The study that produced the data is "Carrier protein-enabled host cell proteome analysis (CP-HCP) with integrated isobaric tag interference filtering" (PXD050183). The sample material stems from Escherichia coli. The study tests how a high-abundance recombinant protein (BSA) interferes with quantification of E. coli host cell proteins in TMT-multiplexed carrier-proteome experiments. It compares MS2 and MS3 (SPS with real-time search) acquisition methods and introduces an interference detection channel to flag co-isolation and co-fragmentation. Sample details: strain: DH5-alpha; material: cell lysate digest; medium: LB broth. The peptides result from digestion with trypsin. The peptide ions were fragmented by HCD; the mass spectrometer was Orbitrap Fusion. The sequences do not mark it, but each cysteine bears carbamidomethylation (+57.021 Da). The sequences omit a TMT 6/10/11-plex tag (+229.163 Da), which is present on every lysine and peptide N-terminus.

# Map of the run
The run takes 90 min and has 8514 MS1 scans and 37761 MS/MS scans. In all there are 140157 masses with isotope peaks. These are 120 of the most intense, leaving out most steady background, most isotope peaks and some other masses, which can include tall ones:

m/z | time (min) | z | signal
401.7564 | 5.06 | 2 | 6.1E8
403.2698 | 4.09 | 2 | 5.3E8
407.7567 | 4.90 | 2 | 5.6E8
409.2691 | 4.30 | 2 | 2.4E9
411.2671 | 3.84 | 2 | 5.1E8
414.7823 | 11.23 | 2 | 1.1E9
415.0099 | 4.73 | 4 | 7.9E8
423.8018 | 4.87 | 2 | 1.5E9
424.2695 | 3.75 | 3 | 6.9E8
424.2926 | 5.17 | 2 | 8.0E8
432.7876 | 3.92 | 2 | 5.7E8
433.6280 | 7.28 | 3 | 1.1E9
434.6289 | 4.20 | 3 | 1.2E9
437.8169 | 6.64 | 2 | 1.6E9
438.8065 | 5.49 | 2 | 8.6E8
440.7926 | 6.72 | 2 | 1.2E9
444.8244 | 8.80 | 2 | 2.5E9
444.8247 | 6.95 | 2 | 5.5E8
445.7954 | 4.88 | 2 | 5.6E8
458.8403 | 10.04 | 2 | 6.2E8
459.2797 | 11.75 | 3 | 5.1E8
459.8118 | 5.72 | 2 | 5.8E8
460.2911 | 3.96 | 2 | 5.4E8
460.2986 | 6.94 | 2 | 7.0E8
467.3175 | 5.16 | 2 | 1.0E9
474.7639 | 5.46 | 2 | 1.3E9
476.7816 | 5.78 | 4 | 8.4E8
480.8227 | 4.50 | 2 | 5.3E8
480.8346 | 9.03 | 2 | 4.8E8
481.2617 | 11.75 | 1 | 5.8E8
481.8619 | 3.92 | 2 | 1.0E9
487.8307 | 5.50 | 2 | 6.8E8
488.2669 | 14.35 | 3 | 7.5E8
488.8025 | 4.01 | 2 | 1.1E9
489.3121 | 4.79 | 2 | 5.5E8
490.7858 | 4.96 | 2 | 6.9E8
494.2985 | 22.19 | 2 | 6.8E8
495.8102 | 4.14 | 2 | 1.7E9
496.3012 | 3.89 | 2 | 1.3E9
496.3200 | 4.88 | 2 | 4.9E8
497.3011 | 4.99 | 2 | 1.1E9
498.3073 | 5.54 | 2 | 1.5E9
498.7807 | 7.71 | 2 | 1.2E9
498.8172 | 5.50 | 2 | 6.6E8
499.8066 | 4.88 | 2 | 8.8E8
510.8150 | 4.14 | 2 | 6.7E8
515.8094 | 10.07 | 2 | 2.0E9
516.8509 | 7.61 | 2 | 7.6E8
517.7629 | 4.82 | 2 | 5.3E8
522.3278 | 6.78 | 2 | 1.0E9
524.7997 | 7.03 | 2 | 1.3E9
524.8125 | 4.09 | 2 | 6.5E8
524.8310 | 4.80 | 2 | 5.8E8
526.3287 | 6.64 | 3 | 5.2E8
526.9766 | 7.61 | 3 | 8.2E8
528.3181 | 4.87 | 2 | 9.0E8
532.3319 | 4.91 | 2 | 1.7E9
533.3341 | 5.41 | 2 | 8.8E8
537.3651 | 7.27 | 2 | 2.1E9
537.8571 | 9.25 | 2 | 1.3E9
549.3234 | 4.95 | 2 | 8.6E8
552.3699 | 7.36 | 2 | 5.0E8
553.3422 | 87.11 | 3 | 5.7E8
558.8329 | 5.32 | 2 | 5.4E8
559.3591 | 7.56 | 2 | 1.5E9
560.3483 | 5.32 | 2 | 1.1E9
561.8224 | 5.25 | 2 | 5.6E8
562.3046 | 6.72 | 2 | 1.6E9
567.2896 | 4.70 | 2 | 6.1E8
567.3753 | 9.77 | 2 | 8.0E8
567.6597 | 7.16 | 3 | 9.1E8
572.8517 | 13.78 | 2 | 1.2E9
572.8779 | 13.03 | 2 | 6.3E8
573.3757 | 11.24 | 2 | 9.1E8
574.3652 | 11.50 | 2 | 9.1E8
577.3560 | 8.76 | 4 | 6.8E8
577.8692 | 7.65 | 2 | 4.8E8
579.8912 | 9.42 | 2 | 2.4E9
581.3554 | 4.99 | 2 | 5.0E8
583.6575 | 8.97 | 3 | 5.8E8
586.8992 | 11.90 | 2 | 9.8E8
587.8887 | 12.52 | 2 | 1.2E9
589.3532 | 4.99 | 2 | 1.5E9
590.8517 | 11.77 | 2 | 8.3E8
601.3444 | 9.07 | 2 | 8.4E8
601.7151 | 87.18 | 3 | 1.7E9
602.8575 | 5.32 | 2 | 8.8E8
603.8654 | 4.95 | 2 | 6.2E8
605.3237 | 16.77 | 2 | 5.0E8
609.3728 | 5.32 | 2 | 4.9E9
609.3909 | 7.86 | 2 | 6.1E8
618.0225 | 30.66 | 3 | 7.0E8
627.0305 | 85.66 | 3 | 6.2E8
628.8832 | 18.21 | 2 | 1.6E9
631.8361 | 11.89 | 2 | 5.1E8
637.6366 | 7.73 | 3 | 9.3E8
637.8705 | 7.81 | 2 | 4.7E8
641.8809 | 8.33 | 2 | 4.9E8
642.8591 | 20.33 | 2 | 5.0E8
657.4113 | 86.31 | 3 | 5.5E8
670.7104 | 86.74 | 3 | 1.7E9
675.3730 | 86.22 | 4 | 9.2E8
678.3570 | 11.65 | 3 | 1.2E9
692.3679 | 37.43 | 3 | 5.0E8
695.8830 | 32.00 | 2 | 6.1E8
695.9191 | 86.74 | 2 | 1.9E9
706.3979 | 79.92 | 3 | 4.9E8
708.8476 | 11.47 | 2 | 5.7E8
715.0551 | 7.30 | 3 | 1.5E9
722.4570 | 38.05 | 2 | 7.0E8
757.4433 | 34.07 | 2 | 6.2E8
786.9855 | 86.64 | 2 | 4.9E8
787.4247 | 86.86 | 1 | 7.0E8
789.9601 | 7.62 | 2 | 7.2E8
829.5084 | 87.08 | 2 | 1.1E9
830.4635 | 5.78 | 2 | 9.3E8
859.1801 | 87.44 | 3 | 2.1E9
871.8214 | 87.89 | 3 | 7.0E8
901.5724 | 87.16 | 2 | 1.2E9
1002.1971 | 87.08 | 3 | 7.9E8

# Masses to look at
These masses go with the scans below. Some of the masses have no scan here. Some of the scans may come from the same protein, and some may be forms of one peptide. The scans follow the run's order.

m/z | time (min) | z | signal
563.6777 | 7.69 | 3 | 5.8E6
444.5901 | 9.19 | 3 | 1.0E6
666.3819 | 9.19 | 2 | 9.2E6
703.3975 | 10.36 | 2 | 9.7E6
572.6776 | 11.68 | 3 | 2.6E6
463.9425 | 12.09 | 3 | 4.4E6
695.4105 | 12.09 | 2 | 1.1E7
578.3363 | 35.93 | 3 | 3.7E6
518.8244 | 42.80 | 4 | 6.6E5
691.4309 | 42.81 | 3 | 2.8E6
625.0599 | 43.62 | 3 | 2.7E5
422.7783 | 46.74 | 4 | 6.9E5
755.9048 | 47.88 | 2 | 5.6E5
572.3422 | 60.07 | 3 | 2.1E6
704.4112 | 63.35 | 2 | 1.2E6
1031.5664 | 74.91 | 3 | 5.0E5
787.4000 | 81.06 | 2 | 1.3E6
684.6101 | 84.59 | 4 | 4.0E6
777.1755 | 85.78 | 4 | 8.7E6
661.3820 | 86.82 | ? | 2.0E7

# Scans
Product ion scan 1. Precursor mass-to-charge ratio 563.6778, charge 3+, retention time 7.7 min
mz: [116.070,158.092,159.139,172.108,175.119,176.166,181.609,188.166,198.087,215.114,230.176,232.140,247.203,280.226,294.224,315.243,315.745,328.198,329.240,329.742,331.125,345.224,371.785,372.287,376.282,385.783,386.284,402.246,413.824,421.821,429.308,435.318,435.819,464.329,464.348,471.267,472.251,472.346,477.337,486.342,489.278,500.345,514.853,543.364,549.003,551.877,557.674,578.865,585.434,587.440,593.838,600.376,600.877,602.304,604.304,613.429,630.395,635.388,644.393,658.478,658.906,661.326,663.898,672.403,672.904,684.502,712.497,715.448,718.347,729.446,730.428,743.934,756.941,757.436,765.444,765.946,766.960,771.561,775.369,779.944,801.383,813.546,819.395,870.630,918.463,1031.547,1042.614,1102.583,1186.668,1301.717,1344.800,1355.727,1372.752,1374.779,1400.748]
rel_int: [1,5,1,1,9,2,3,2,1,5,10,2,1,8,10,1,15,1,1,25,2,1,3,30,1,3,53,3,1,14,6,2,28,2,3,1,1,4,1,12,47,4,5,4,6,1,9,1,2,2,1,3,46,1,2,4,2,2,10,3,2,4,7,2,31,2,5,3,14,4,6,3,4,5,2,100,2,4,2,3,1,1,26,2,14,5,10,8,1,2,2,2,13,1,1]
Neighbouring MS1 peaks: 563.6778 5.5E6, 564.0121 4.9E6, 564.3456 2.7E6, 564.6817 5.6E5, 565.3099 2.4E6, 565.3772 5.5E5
Peak annotations: {"y1 +R": 175.119, "y2 +G": 232.140, "y3 +I": 345.224, "y4 +G": 402.246, "y5 +S": 489.278, "y6 +D": 604.304, "y7 +G": 661.326, "y8 +G": 718.347, "y9 +T": 819.395, "y10 +V": 918.463, "y11 +L": 1031.547, "y12 +A": 1102.583, "b1 +K": 587.440, "b1(2+)": 294.224, "b2 +A": 658.478, "b2(2+)": 329.742, "b3 +L": 771.561, "b3(2+)": 386.284, "b4 +V": 870.630, "b4(2+)": 435.819, "b5(2+) +T": 486.342, "b6(2+) +G": 514.853, "b7(2+) +G": 543.364, "b8(2+) +D": 600.877, "b9(2+) +S": 644.393, "b10 +G": 1344.800, "b10(2+)": 672.904, "b11(2+) +I": 729.446, "y1-NH3": 158.092, "y2-NH3": 215.114, "y3-NH3": 328.198, "y5-H2O": 471.267, "y5-NH3": 472.251, "y9-H2O": 801.383, "b5-H2O(2+)": 477.337, "b9-H2O(2+)": 635.388, "b10-H2O(2+)": 663.898, "p-H2O(3+)": 557.674}
Sequence: KALVTGGDSGIGR
Certainty: 99%

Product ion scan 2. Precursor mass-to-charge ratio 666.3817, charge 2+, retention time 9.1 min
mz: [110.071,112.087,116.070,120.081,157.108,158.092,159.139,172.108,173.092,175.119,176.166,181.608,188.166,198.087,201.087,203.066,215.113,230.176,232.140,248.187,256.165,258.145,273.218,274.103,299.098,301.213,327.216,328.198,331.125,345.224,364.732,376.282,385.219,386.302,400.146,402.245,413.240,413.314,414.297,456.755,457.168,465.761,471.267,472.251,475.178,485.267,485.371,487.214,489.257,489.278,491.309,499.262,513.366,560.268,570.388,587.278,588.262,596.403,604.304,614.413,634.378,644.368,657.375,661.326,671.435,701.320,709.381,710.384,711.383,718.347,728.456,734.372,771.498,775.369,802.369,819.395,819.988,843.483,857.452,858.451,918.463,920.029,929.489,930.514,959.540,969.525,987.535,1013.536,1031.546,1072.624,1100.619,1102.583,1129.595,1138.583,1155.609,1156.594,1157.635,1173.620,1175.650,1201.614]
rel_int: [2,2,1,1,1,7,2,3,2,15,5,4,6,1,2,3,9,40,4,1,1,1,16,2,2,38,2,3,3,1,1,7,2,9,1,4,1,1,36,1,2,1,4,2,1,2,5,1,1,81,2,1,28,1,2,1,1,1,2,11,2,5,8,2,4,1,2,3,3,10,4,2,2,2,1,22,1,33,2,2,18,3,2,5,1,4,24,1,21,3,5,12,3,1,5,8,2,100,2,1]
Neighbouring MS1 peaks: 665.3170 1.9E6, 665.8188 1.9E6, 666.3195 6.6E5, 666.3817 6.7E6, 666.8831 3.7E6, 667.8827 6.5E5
Against scan 1, the neutral mass is about 357.26 Da lighter. The peaks in common include that scan's y4, y5, y6, y7, y8, y9, y10 and y11. Moved by the same mass: that scan's b10 to 987.535 (b9 here).
Peak annotations: {"y1 +R": 175.119, "y2 +G": 232.140, "y3 +I": 345.224, "y4 +G": 402.245, "y5 +S": 489.278, "y6 +D": 604.304, "y7 +G": 661.326, "y8 +G": 718.347, "y9 +T": 819.395, "y10 +V": 918.463, "y11 +L": 1031.546, "b4": 614.413, "b5 +G": 671.435, "b6 +G": 728.456, "b7 +D": 843.483, "b8 +S": 930.514, "b9 +G": 987.535, "b10 +I": 1100.619, "b11 +G": 1157.635, "y1-H2O": 157.108, "y1-NH3": 158.092, "y2-NH3": 215.113, "y3-H2O": 327.216, "y3-NH3": 328.198, "y4-NH3": 385.219, "y5-H2O": 471.267, "y5-NH3": 472.251, "y6-NH3": 587.278, "y8-NH3": 701.320, "y9-NH3": 802.369, "y11-H2O": 1013.536, "b4-H2O": 596.403, "b9-H2O": 969.525, "a9": 959.540, "a10": 1072.624, "p-H2O(2+)": 657.375, "internal-DS": 203.066, "internal-VTG": 258.145, "internal-TGGD": 331.125, "imm. R-NH3": 112.087}
Sequence: ALVTGGDSGIGR
Certainty: 99%

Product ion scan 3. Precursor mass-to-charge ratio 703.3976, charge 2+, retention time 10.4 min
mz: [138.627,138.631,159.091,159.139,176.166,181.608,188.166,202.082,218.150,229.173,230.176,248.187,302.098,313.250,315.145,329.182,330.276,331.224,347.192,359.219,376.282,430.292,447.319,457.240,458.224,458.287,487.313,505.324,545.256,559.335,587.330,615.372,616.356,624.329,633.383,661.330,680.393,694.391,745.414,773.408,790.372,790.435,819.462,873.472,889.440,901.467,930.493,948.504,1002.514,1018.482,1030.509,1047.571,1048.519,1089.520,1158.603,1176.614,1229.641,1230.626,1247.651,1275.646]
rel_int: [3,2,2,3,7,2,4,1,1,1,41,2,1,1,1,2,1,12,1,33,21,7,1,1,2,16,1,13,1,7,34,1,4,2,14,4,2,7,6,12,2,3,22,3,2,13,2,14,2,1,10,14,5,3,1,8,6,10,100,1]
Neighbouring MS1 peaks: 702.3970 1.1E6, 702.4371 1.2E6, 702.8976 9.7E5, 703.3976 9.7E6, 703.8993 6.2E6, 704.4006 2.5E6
Peak annotations: {"y1 +K": 376.282, "y2 +E": 505.324, "y3 +Q": 633.383, "y4 +W": 819.462, "y5 +E": 948.504, "y6 +V": 1047.571, "b1 +E": 359.219, "b2 +V": 458.287, "b3 +E": 587.330, "b4 +W": 773.408, "b5 +Q": 901.467, "b6 +E": 1030.509, "y2-H2O": 487.313, "y3-H2O": 615.372, "y3-NH3": 616.356, "y5-H2O": 930.493, "a1": 331.224, "a2": 430.292, "a3": 559.335, "a4": 745.414, "a5": 873.472, "a6": 1002.514, "p-H2O(2+)": 694.391, "internal-WQ": 315.145, "imm. W": 159.091}
Sequence: EVEWQEK
Certainty: 99%

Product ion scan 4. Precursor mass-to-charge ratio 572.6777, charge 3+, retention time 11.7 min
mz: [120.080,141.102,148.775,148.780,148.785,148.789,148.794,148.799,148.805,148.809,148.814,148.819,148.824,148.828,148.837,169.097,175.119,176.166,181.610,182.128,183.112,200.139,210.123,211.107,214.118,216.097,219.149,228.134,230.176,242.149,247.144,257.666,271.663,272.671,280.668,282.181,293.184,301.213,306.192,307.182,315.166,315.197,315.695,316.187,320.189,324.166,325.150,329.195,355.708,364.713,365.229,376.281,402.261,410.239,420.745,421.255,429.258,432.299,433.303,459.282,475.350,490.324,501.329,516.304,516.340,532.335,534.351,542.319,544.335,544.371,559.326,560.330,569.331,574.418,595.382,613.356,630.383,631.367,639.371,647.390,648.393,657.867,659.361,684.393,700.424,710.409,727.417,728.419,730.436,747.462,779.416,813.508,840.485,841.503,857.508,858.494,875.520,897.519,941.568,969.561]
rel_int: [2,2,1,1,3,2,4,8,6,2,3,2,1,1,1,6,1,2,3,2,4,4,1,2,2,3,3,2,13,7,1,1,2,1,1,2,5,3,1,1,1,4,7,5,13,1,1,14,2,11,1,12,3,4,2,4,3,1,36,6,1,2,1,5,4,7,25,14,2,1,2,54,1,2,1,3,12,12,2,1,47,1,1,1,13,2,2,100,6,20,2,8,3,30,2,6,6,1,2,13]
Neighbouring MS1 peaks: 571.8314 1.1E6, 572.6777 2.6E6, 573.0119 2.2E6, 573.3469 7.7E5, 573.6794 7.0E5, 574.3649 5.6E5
Peak annotations: {"y1 +K": 376.281, "y2 +G": 433.303, "y3 +T": 534.351, "y4 +N": 648.393, "y5 +V": 747.462, "y6 +Q": 875.520, "b1 +A": 301.213, "b2 +T": 402.261, "b3 +G": 459.282, "b4 +T": 560.330, "b6 +PA": 728.419, "b7 +I": 841.503, "b8 +Q": 969.561, "y3-H2O": 516.340, "y4-H2O": 630.383, "y4-NH3": 631.367, "y4-H2O(2+)": 315.695, "y4-NH3(2+)": 316.187, "y5-NH3": 730.436, "y5-H2O(2+)": 365.229, "y6-H2O": 857.508, "y6-NH3": 858.494, "y6-H2O(2+)": 429.258, "b4-H2O": 542.319, "b5-H2O": 639.371, "b6-H2O": 710.409, "a4": 532.335, "a6": 700.424, "a7": 813.508, "a8": 941.568}
Sequence: ATGTPAIQVNTGK
Certainty: 99%

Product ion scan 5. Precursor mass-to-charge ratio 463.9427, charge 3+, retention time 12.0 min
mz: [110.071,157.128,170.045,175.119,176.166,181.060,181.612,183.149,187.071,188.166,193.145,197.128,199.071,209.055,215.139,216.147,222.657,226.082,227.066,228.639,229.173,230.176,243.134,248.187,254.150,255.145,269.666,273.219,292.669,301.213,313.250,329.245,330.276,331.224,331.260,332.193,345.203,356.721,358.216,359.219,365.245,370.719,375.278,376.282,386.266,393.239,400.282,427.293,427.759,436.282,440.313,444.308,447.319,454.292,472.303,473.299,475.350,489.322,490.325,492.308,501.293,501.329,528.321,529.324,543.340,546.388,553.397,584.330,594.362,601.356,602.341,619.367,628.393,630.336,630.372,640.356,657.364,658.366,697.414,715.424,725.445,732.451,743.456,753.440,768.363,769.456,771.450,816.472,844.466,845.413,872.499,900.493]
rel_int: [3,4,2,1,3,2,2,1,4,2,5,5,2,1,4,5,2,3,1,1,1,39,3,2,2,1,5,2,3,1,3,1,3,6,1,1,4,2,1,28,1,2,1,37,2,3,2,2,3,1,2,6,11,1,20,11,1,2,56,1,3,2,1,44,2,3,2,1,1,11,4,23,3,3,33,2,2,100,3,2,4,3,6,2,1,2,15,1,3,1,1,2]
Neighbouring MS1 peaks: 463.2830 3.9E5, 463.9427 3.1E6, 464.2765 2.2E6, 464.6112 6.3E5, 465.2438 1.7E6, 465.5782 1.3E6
Peak annotations: {"y1 +K": 376.282, "y2 +N": 490.325, "y3 +E": 619.367, "y4 +L": 732.451, "b1 +E": 359.219, "b2 +I": 472.303, "b3 +G": 529.324, "b4 +E": 658.366, "b5 +L": 771.450, "b6 +E": 900.493, "y2-NH3": 473.299, "y3-H2O": 601.356, "y3-NH3": 602.341, "y4-NH3": 715.424, "y4-NH3(2+)": 358.216, "y5-NH3": 844.466, "b2-H2O": 454.292, "b4-H2O": 640.356, "b5-H2O": 753.440, "a1": 331.224, "a2": 444.308, "a3": 501.329, "a4": 630.372, "a5": 743.456, "a6": 872.499}
Sequence: EIGELENK
Certainty: 99%

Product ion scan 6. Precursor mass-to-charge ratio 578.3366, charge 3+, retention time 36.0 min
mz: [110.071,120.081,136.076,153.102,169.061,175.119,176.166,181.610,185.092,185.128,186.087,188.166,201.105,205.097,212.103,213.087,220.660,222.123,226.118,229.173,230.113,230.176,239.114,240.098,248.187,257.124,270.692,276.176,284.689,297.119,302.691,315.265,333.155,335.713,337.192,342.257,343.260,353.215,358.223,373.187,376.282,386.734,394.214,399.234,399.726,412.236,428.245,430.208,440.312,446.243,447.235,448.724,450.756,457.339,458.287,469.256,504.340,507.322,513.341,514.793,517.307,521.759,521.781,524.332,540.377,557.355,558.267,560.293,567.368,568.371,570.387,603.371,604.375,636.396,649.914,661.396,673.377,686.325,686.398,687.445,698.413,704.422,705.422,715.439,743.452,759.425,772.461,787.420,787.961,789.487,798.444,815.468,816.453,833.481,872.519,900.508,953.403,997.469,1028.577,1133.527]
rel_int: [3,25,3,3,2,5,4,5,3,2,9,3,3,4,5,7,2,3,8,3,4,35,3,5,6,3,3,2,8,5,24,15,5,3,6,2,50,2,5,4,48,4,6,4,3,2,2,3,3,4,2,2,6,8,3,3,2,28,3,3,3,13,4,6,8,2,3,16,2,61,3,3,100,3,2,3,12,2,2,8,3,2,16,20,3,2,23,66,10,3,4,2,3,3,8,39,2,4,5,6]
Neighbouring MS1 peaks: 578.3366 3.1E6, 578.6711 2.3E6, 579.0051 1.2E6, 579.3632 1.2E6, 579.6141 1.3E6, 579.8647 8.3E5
Peak annotations: {"y1 +K": 376.282, "y2 +M": 507.322, "y3 +P": 604.375, "y3(2+)": 302.691, "y4 +T": 705.422, "y4(2+)": 353.215, "y5 +Q": 833.481, "b1 +I": 343.260, "b2 +P": 440.312, "b3 +Q": 568.371, "b4 +F": 715.439, "b5 +G": 772.461, "b6 +Q": 900.508, "b7 +Q": 1028.577, "y5-H2O": 815.468, "y5-NH3": 816.453, "b4-NH3": 698.413, "a1": 315.265, "a3": 540.377, "a4": 687.445, "internal-GQ": 186.087, "internal-FG": 205.097, "imm. F": 120.081}
Sequence: IPQFGQQTPMK
Certainty: 99%

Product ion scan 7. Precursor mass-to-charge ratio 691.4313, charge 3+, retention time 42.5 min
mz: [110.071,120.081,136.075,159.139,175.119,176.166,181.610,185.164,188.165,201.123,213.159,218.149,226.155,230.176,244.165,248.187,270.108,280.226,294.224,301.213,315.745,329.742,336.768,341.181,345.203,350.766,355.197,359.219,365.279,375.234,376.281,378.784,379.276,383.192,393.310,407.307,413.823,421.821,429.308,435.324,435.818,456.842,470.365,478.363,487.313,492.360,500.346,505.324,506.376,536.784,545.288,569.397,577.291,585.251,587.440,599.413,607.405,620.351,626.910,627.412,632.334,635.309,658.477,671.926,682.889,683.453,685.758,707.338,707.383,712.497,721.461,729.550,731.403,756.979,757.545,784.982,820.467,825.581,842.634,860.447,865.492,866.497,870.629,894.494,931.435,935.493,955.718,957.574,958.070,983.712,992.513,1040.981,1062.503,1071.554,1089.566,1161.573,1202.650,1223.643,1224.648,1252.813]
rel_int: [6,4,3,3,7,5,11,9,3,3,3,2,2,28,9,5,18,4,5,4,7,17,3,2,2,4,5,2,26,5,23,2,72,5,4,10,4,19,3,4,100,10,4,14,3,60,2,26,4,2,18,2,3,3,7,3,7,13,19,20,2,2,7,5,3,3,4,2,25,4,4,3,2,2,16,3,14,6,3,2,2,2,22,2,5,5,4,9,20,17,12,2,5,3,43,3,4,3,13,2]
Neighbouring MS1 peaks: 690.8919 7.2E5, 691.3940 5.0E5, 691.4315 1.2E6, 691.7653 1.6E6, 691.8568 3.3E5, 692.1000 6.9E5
Peak annotations: {"y1 +K": 376.281, "y2 +E": 505.324, "y3 +D": 620.351, "y4 +S": 707.383, "y5 +L": 820.467, "y6 +D": 935.493, "y7 +G": 992.513, "y8 +P": 1089.566, "y8(2+)": 545.288, "y9 +L": 1202.650, "b1 +K": 587.440, "b1(2+)": 294.224, "b2 +A": 658.477, "b2(2+)": 329.742, "b3 +V": 757.545, "b3(2+)": 379.276, "b4 +L": 870.629, "b4(2+)": 435.818, "b5 +L": 983.712, "b5(2+)": 492.360, "b7(2+) +PG": 569.397, "b8 +D": 1252.813, "b8(2+)": 626.910, "b9(2+) +L": 683.453, "y2-H2O": 487.313, "y8-H2O": 1071.554, "y8-NH3(2+)": 536.784, "a3": 729.550, "a4": 842.634, "a5": 955.718, "p-NH3(3+)": 685.758, "b8(2+) 13C": 627.412}
Sequence: KAVLLPGDLSDEK
Certainty: 99%

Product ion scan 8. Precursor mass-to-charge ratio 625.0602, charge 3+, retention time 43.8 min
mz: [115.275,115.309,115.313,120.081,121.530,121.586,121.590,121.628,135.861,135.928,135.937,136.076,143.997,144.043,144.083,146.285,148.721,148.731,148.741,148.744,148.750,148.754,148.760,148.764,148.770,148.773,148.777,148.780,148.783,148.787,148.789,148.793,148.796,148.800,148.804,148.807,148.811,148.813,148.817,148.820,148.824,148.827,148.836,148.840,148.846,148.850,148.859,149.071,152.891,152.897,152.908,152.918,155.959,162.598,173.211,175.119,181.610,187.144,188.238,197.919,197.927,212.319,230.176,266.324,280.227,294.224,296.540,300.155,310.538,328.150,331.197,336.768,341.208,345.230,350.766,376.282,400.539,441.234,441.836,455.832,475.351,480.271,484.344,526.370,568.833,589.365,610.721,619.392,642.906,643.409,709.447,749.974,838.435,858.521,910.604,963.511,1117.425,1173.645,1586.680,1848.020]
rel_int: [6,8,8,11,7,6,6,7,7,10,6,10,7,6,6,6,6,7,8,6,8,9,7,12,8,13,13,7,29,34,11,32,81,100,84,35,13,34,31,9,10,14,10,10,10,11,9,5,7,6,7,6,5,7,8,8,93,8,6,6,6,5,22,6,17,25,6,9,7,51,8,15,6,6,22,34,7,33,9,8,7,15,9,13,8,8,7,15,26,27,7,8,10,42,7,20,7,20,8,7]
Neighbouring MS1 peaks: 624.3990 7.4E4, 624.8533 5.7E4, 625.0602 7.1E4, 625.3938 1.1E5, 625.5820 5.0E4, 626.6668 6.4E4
Peak annotations: {"y1 +R": 175.119, "y5": 589.365, "y9": 963.511, "y11 +PL": 1173.645, "b1(2+) +K": 294.224, "b2(2+) +I": 350.766, "b4(2+) +PL": 455.832, "b5(2+) +G": 484.344, "b8(2+) +TTD": 642.906, "b10(2+) +IT": 749.974, "p-NH3(3+)": 619.392, "b8(2+) 13C": 643.409}
Sequence: KIPLGTTDITLSR
Certainty: 65%

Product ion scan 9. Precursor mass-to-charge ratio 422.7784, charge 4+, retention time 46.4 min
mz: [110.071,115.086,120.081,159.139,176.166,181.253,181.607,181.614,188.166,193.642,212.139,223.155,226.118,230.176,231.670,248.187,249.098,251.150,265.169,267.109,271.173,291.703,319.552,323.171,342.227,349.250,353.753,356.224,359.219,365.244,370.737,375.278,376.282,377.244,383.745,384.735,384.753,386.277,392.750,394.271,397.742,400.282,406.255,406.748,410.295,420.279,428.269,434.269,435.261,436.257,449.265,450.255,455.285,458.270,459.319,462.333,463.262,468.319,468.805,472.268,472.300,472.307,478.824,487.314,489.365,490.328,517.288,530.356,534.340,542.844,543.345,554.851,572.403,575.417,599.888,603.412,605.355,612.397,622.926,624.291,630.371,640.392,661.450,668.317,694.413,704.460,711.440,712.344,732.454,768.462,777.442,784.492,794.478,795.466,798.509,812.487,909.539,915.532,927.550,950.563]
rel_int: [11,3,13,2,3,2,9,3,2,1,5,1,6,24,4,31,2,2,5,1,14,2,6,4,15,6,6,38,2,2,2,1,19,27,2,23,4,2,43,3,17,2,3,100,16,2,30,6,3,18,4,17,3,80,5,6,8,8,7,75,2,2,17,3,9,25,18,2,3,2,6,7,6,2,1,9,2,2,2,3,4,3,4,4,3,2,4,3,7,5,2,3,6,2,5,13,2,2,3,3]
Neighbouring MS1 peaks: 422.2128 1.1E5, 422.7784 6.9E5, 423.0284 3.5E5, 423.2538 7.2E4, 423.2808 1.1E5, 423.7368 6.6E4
Peak annotations: none made
Sequence: no peptide assigned

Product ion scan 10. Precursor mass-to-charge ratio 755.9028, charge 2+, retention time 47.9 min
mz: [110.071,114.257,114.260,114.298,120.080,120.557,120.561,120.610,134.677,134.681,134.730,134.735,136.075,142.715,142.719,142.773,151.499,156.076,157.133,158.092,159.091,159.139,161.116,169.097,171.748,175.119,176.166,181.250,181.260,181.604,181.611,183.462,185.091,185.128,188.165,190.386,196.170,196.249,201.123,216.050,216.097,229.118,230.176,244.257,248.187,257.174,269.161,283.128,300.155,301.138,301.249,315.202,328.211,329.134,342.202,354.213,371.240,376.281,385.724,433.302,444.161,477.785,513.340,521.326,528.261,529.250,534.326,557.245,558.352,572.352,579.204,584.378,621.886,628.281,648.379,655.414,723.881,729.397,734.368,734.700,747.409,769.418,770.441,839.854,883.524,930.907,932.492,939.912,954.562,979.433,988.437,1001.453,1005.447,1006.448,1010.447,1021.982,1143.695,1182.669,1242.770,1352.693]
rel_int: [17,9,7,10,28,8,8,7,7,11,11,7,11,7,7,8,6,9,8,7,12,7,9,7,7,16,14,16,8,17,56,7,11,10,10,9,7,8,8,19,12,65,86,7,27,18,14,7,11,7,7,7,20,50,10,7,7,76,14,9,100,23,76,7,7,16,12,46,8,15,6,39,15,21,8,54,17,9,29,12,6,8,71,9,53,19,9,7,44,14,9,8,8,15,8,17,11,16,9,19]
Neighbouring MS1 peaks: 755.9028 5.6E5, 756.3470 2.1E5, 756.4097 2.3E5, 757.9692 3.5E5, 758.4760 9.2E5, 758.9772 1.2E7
Peak annotations: none made
Sequence: unidentified

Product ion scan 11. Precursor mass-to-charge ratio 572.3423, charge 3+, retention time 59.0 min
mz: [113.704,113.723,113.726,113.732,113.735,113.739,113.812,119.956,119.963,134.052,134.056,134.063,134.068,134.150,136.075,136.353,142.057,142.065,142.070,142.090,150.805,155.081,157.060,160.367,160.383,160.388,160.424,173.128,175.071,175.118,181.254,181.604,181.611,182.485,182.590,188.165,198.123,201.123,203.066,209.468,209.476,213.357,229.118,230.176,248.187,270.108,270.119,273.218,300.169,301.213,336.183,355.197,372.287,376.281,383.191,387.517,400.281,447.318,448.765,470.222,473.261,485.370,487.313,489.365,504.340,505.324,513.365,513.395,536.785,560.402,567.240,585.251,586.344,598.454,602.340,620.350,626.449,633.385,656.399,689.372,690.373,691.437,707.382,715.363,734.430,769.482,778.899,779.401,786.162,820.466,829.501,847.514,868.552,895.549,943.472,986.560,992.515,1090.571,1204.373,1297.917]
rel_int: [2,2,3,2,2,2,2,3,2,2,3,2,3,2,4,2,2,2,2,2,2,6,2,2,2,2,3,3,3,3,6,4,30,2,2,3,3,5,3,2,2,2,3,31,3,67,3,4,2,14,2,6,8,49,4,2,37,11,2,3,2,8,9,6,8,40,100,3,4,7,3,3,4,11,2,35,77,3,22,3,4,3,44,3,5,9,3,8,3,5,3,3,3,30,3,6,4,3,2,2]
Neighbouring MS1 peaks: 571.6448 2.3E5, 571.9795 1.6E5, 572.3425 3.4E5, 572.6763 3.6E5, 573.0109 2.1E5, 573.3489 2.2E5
Against scan 7, the neutral mass is about 357.27 Da lighter. Recurring here: scan 7's y1, y2, y3, y4, y5 and y7. Shifted by that mass: that scan's b2 to 301.213 (b1 here), b3 to 400.281 (b2 here), b4 to 513.365 (b3 here), b5 to 626.449 (b4 here), b8 to 895.549 (b7 here).
Peak annotations: {"y1 +K": 376.281, "y2 +E": 505.324, "y3 +D": 620.350, "y4 +S": 707.382, "y5 +L": 820.466, "y7 +GD": 992.515, "b1 +A": 301.213, "b2 +V": 400.281, "b3 +L": 513.365, "b4 +L": 626.449, "b7 +PGD": 895.549, "y2-H2O": 487.313, "y3-H2O": 602.340, "y4-H2O": 689.372, "y8-NH3(2+)": 536.785, "a1": 273.218, "a2": 372.287, "a3": 485.370, "a4": 598.454, "internal-PG": 155.081, "internal-LS-CO": 173.128, "internal-SD-CO": 175.071, "internal-LS": 201.123, "internal-SD": 203.066, "internal-DL": 229.118}
Sequence: AVLLPGDLSDEK
Certainty: 99%

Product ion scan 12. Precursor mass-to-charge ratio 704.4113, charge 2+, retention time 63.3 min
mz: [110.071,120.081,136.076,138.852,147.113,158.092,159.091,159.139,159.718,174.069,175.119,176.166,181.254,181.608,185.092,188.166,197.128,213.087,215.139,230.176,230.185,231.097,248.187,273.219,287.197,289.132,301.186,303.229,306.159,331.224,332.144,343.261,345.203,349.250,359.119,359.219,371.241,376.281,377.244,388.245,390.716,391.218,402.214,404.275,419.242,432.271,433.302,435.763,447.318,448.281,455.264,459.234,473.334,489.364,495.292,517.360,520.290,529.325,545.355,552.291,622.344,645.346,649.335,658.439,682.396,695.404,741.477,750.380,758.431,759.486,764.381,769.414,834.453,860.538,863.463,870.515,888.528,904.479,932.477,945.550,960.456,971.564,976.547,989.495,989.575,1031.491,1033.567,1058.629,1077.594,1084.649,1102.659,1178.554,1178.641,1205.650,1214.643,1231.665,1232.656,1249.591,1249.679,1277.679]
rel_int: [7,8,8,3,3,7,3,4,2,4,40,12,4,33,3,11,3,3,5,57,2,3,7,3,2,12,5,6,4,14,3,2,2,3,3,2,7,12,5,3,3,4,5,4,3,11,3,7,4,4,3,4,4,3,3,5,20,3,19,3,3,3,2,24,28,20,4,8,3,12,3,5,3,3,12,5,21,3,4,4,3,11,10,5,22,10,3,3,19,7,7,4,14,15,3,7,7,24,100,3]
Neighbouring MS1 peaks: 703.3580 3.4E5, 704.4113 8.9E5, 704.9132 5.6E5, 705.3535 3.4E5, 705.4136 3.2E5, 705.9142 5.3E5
Peak annotations: {"y1 +R": 175.119, "y2 +M": 306.159, "y3 +L": 419.242, "y4 +T": 520.290, "y5 +E": 649.335, "y6 +T": 750.380, "y7 +L": 863.463, "y8 +L": 976.547, "y9 +T": 1077.594, "b1 +T": 331.224, "b2 +T": 432.271, "b3 +L": 545.355, "b4 +L": 658.439, "b5 +T": 759.486, "b6 +E": 888.528, "b7 +T": 989.575, "b8 +L": 1102.659, "y1-NH3": 158.092, "y2-NH3": 289.132, "y3-NH3": 402.214, "b5-H2O": 741.477, "b6-H2O": 870.515, "b7-H2O": 971.564, "b8-H2O": 1084.649, "a1": 303.229, "a2": 404.275, "a3": 517.360, "p-H2O(2+)": 695.404, "internal-TET": 332.144}
Sequence: TTLLTETLMR
Certainty: 99%

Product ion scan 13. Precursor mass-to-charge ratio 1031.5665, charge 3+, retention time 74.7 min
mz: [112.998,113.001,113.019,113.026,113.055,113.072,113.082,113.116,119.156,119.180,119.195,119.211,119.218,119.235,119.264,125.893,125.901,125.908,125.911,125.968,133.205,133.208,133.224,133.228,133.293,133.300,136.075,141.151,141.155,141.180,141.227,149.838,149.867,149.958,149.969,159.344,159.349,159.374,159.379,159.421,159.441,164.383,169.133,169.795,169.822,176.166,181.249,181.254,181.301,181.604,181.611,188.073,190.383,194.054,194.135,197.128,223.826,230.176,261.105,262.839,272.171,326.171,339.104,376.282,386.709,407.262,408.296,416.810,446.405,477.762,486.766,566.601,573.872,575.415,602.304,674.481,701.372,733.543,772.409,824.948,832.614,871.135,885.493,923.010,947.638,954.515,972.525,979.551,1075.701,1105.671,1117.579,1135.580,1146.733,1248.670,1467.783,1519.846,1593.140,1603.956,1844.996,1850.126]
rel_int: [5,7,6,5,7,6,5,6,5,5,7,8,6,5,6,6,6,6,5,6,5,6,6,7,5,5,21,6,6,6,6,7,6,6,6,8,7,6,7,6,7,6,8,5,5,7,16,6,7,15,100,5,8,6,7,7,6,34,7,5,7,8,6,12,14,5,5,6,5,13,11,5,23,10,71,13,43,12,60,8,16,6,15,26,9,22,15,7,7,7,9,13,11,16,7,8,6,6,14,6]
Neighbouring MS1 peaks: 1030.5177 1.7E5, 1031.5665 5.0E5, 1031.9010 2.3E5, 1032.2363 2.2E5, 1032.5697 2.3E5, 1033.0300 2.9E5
Peak annotations: {"y1 +K": 376.282, "y2 +K": 733.543, "y3 +V": 832.614, "y3(2+)": 416.810, "y4 +D": 947.638, "y5 +Q": 1075.701, "y6 +A": 1146.733, "y6(2+)": 573.872, "y9 +EED": 1519.846, "y10(2+) +E": 824.948, "y12 +PV": 1844.996, "y12(2+)": 923.010, "y13(2+) +L": 979.551, "b4": 602.304, "b5 +V": 701.372, "b6 +A": 772.409, "b7 +I": 885.493, "b8 +S": 972.525, "b9 +Y": 1135.580, "b10 +L": 1248.670, "y3-NH3(2+)": 408.296, "b8-H2O": 954.515, "b9-H2O": 1117.579, "internal-PVE": 326.171, "imm. Y": 136.075}
Sequence: EGADVAISYLPVEEEDAQDVKK
Certainty: 99%

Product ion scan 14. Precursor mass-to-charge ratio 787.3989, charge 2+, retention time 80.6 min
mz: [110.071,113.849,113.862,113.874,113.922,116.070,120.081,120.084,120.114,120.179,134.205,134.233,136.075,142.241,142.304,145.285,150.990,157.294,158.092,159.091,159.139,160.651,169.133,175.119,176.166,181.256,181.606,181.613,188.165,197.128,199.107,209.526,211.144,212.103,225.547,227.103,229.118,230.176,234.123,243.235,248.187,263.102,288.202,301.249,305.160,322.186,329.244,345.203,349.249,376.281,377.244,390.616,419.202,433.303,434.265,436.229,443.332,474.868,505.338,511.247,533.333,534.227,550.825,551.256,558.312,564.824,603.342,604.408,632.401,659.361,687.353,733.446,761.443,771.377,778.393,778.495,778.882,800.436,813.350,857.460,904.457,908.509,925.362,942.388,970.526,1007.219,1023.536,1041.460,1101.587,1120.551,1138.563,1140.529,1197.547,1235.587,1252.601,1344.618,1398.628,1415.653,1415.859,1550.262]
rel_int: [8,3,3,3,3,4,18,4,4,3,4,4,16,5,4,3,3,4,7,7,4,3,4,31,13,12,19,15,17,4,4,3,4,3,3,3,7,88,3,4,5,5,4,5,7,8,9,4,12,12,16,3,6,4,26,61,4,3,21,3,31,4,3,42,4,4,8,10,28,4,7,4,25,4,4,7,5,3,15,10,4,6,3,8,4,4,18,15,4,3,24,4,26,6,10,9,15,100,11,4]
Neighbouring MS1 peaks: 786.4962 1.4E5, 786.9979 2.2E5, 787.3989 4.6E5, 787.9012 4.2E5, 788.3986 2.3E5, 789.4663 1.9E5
Peak annotations: {"y1 +R": 175.119, "y2 +F": 322.186, "y3 +N": 436.229, "y4 +D": 551.256, "y6 +FD": 813.350, "y7 +E": 942.388, "y8 +V": 1041.460, "y9 +V": 1140.529, "y10 +G": 1197.547, "b1 +F": 377.244, "b2 +G": 434.265, "b3 +V": 533.333, "b4 +V": 632.401, "b5 +E": 761.443, "b6 +F": 908.509, "b7 +D": 1023.536, "b8 +D": 1138.563, "b9 +N": 1252.601, "y1-NH3": 158.092, "y2-NH3": 305.160, "y3-NH3": 419.202, "y4-NH3": 534.227, "y7-NH3": 925.362, "b8-H2O": 1120.551, "b9-NH3": 1235.587, "a1": 349.249, "a3": 505.338, "a5": 733.446, "p-H2O(2+)": 778.393, "p-NH3(2+)": 778.882, "internal-VE": 229.118, "internal-FD": 263.102, "imm. F": 120.081}
Sequence: FGVVEFDDNFR
Certainty: 99%

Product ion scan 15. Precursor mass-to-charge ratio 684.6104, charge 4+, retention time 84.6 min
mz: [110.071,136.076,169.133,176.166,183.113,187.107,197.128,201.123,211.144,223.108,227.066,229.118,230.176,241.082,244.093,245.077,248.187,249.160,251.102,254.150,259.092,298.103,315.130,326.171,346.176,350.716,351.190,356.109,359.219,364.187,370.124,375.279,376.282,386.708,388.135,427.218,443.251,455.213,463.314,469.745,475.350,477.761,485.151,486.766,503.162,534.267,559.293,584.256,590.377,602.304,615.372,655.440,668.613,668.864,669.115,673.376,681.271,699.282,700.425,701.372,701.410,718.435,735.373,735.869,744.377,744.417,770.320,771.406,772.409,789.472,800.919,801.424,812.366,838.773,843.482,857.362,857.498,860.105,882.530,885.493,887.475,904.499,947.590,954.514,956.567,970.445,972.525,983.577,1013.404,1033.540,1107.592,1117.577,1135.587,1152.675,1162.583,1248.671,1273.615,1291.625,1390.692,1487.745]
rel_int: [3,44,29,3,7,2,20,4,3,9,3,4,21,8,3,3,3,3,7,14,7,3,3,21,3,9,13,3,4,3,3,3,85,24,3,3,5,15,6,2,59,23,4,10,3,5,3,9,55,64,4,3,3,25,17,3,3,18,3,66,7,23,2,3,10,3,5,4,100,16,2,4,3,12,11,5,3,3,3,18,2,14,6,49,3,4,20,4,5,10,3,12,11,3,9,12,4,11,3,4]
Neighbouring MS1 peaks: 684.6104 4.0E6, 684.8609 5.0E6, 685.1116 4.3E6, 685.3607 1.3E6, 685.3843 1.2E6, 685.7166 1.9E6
Relative to scan 13, the neutral mass is about 357.27 Da lighter. Shared peaks include that scan's b4, b5, b6, b7, b8, b9, b10 and y1. Shifted by that mass: scan 13's y3 to 475.350 (y2 here), y4 to 590.377 (y3 here), y5 to 718.435 (y4 here), y6 to 789.472 (y5 here), y9 to 1162.583 (y8 here).
Peak annotations: {"y1 +K": 376.282, "y2 +V": 475.350, "y3 +D": 590.377, "y4 +Q": 718.435, "y5 +A": 789.472, "y6 +D": 904.499, "y7 +E": 1033.540, "y8 +E": 1162.583, "y9 +E": 1291.625, "y10 +V": 1390.692, "y11 +P": 1487.745, "y11(2+)": 744.377, "y12(2+) +L": 800.919, "b1 +E": 359.219, "b4 +GAD": 602.304, "b5 +V": 701.372, "b6 +A": 772.409, "b7 +I": 885.493, "b8 +S": 972.525, "b9 +Y": 1135.587, "b10 +L": 1248.671, "y4-H2O": 700.425, "y4-NH3": 701.410, "y4-H2O(2+)": 350.716, "y6-NH3": 887.475, "y9-H2O": 1273.615, "y11-H2O(2+)": 735.373, "y11-NH3(2+)": 735.869, "b8-H2O": 954.514, "b9-H2O": 1117.577, "a5": 673.376, "a6": 744.417, "a7": 857.498, "a9": 1107.592, "internal-PV-CO": 169.133, "internal-IS-H2O": 183.113, "internal-PV": 197.128, "internal-IS": 201.123, "internal-LP": 211.144, "internal-SY-CO": 223.108, "internal-ED-H2O": 227.066, "internal-VE": 229.118, "internal-EE-H2O": 241.082, "internal-QD": 244.093, "internal-ED": 245.077, "internal-SY": 251.102, "internal-EE": 259.092, "internal-DAQ": 315.130, "internal-PVE": 326.171, "internal-ISY-H2O": 346.176, "internal-ISY": 364.187, "internal-EEE-H2O": 370.124, "internal-EEE": 388.135, "internal-PVEE": 455.213, "internal-EEED": 503.162, "internal-PVEEE": 584.256, "internal-PVEEED": 699.282, "imm. Y": 136.076, "y12(2+) 13C": 801.424}
Sequence: EGADVAISYLPVEEEDAQDVK
Certainty: 99%

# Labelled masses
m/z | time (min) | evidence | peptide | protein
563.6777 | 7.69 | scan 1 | KALVTGGDSGIGR | yghA
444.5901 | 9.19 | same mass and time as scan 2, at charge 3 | ALVTGGDSGIGR | yghA
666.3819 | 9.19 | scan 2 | ALVTGGDSGIGR | yghA
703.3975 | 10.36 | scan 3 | EVEWQEK | pspA
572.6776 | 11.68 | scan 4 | ATGTPAIQVNTGK | hypB
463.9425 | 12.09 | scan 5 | EIGELENK | pspA
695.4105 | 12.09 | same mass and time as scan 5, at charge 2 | EIGELENK | pspA
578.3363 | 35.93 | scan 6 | IPQFGQQTPMK | yghA
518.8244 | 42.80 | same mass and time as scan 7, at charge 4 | KAVLLPGDLSDEK | yghA
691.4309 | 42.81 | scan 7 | KAVLLPGDLSDEK | yghA
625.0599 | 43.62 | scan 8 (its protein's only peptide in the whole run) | KIPLGTTDITLSR (uncertain) | ydjG, if the peptide is right (rests on one peptide)
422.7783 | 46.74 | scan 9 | not assigned | -
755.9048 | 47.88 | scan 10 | not assigned | -
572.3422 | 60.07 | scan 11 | AVLLPGDLSDEK | yghA
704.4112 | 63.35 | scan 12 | TTLLTETLMR | hypB
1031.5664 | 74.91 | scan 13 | EGADVAISYLPVEEEDAQDVKK | yghA
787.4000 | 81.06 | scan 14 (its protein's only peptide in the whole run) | FGVVEFDDNFR | rffH (rests on one peptide)
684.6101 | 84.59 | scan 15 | EGADVAISYLPVEEEDAQDVK | yghA
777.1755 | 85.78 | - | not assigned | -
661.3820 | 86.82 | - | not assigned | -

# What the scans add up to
- Scans 1, 2, 6, 7, 11, 13 and 15: 7 peptides of Uncharacterized oxidoreductase YghA (yghA, P0AG85). These scans cover residues 51-63, 72-93, 101-113 and 247-257 of its 294 residues.
- Scans 3 and 5: 2 peptides of Phage shock protein A (pspA, P0AFM7). These scans cover residues 68-74 and 121-128 of its 222 residues.
- Scans 4 and 12: 2 peptides of Hydrogenase maturation factor HypB (hypB, P0AAN3). These scans cover residues 118-127 and 152-164 of its 290 residues.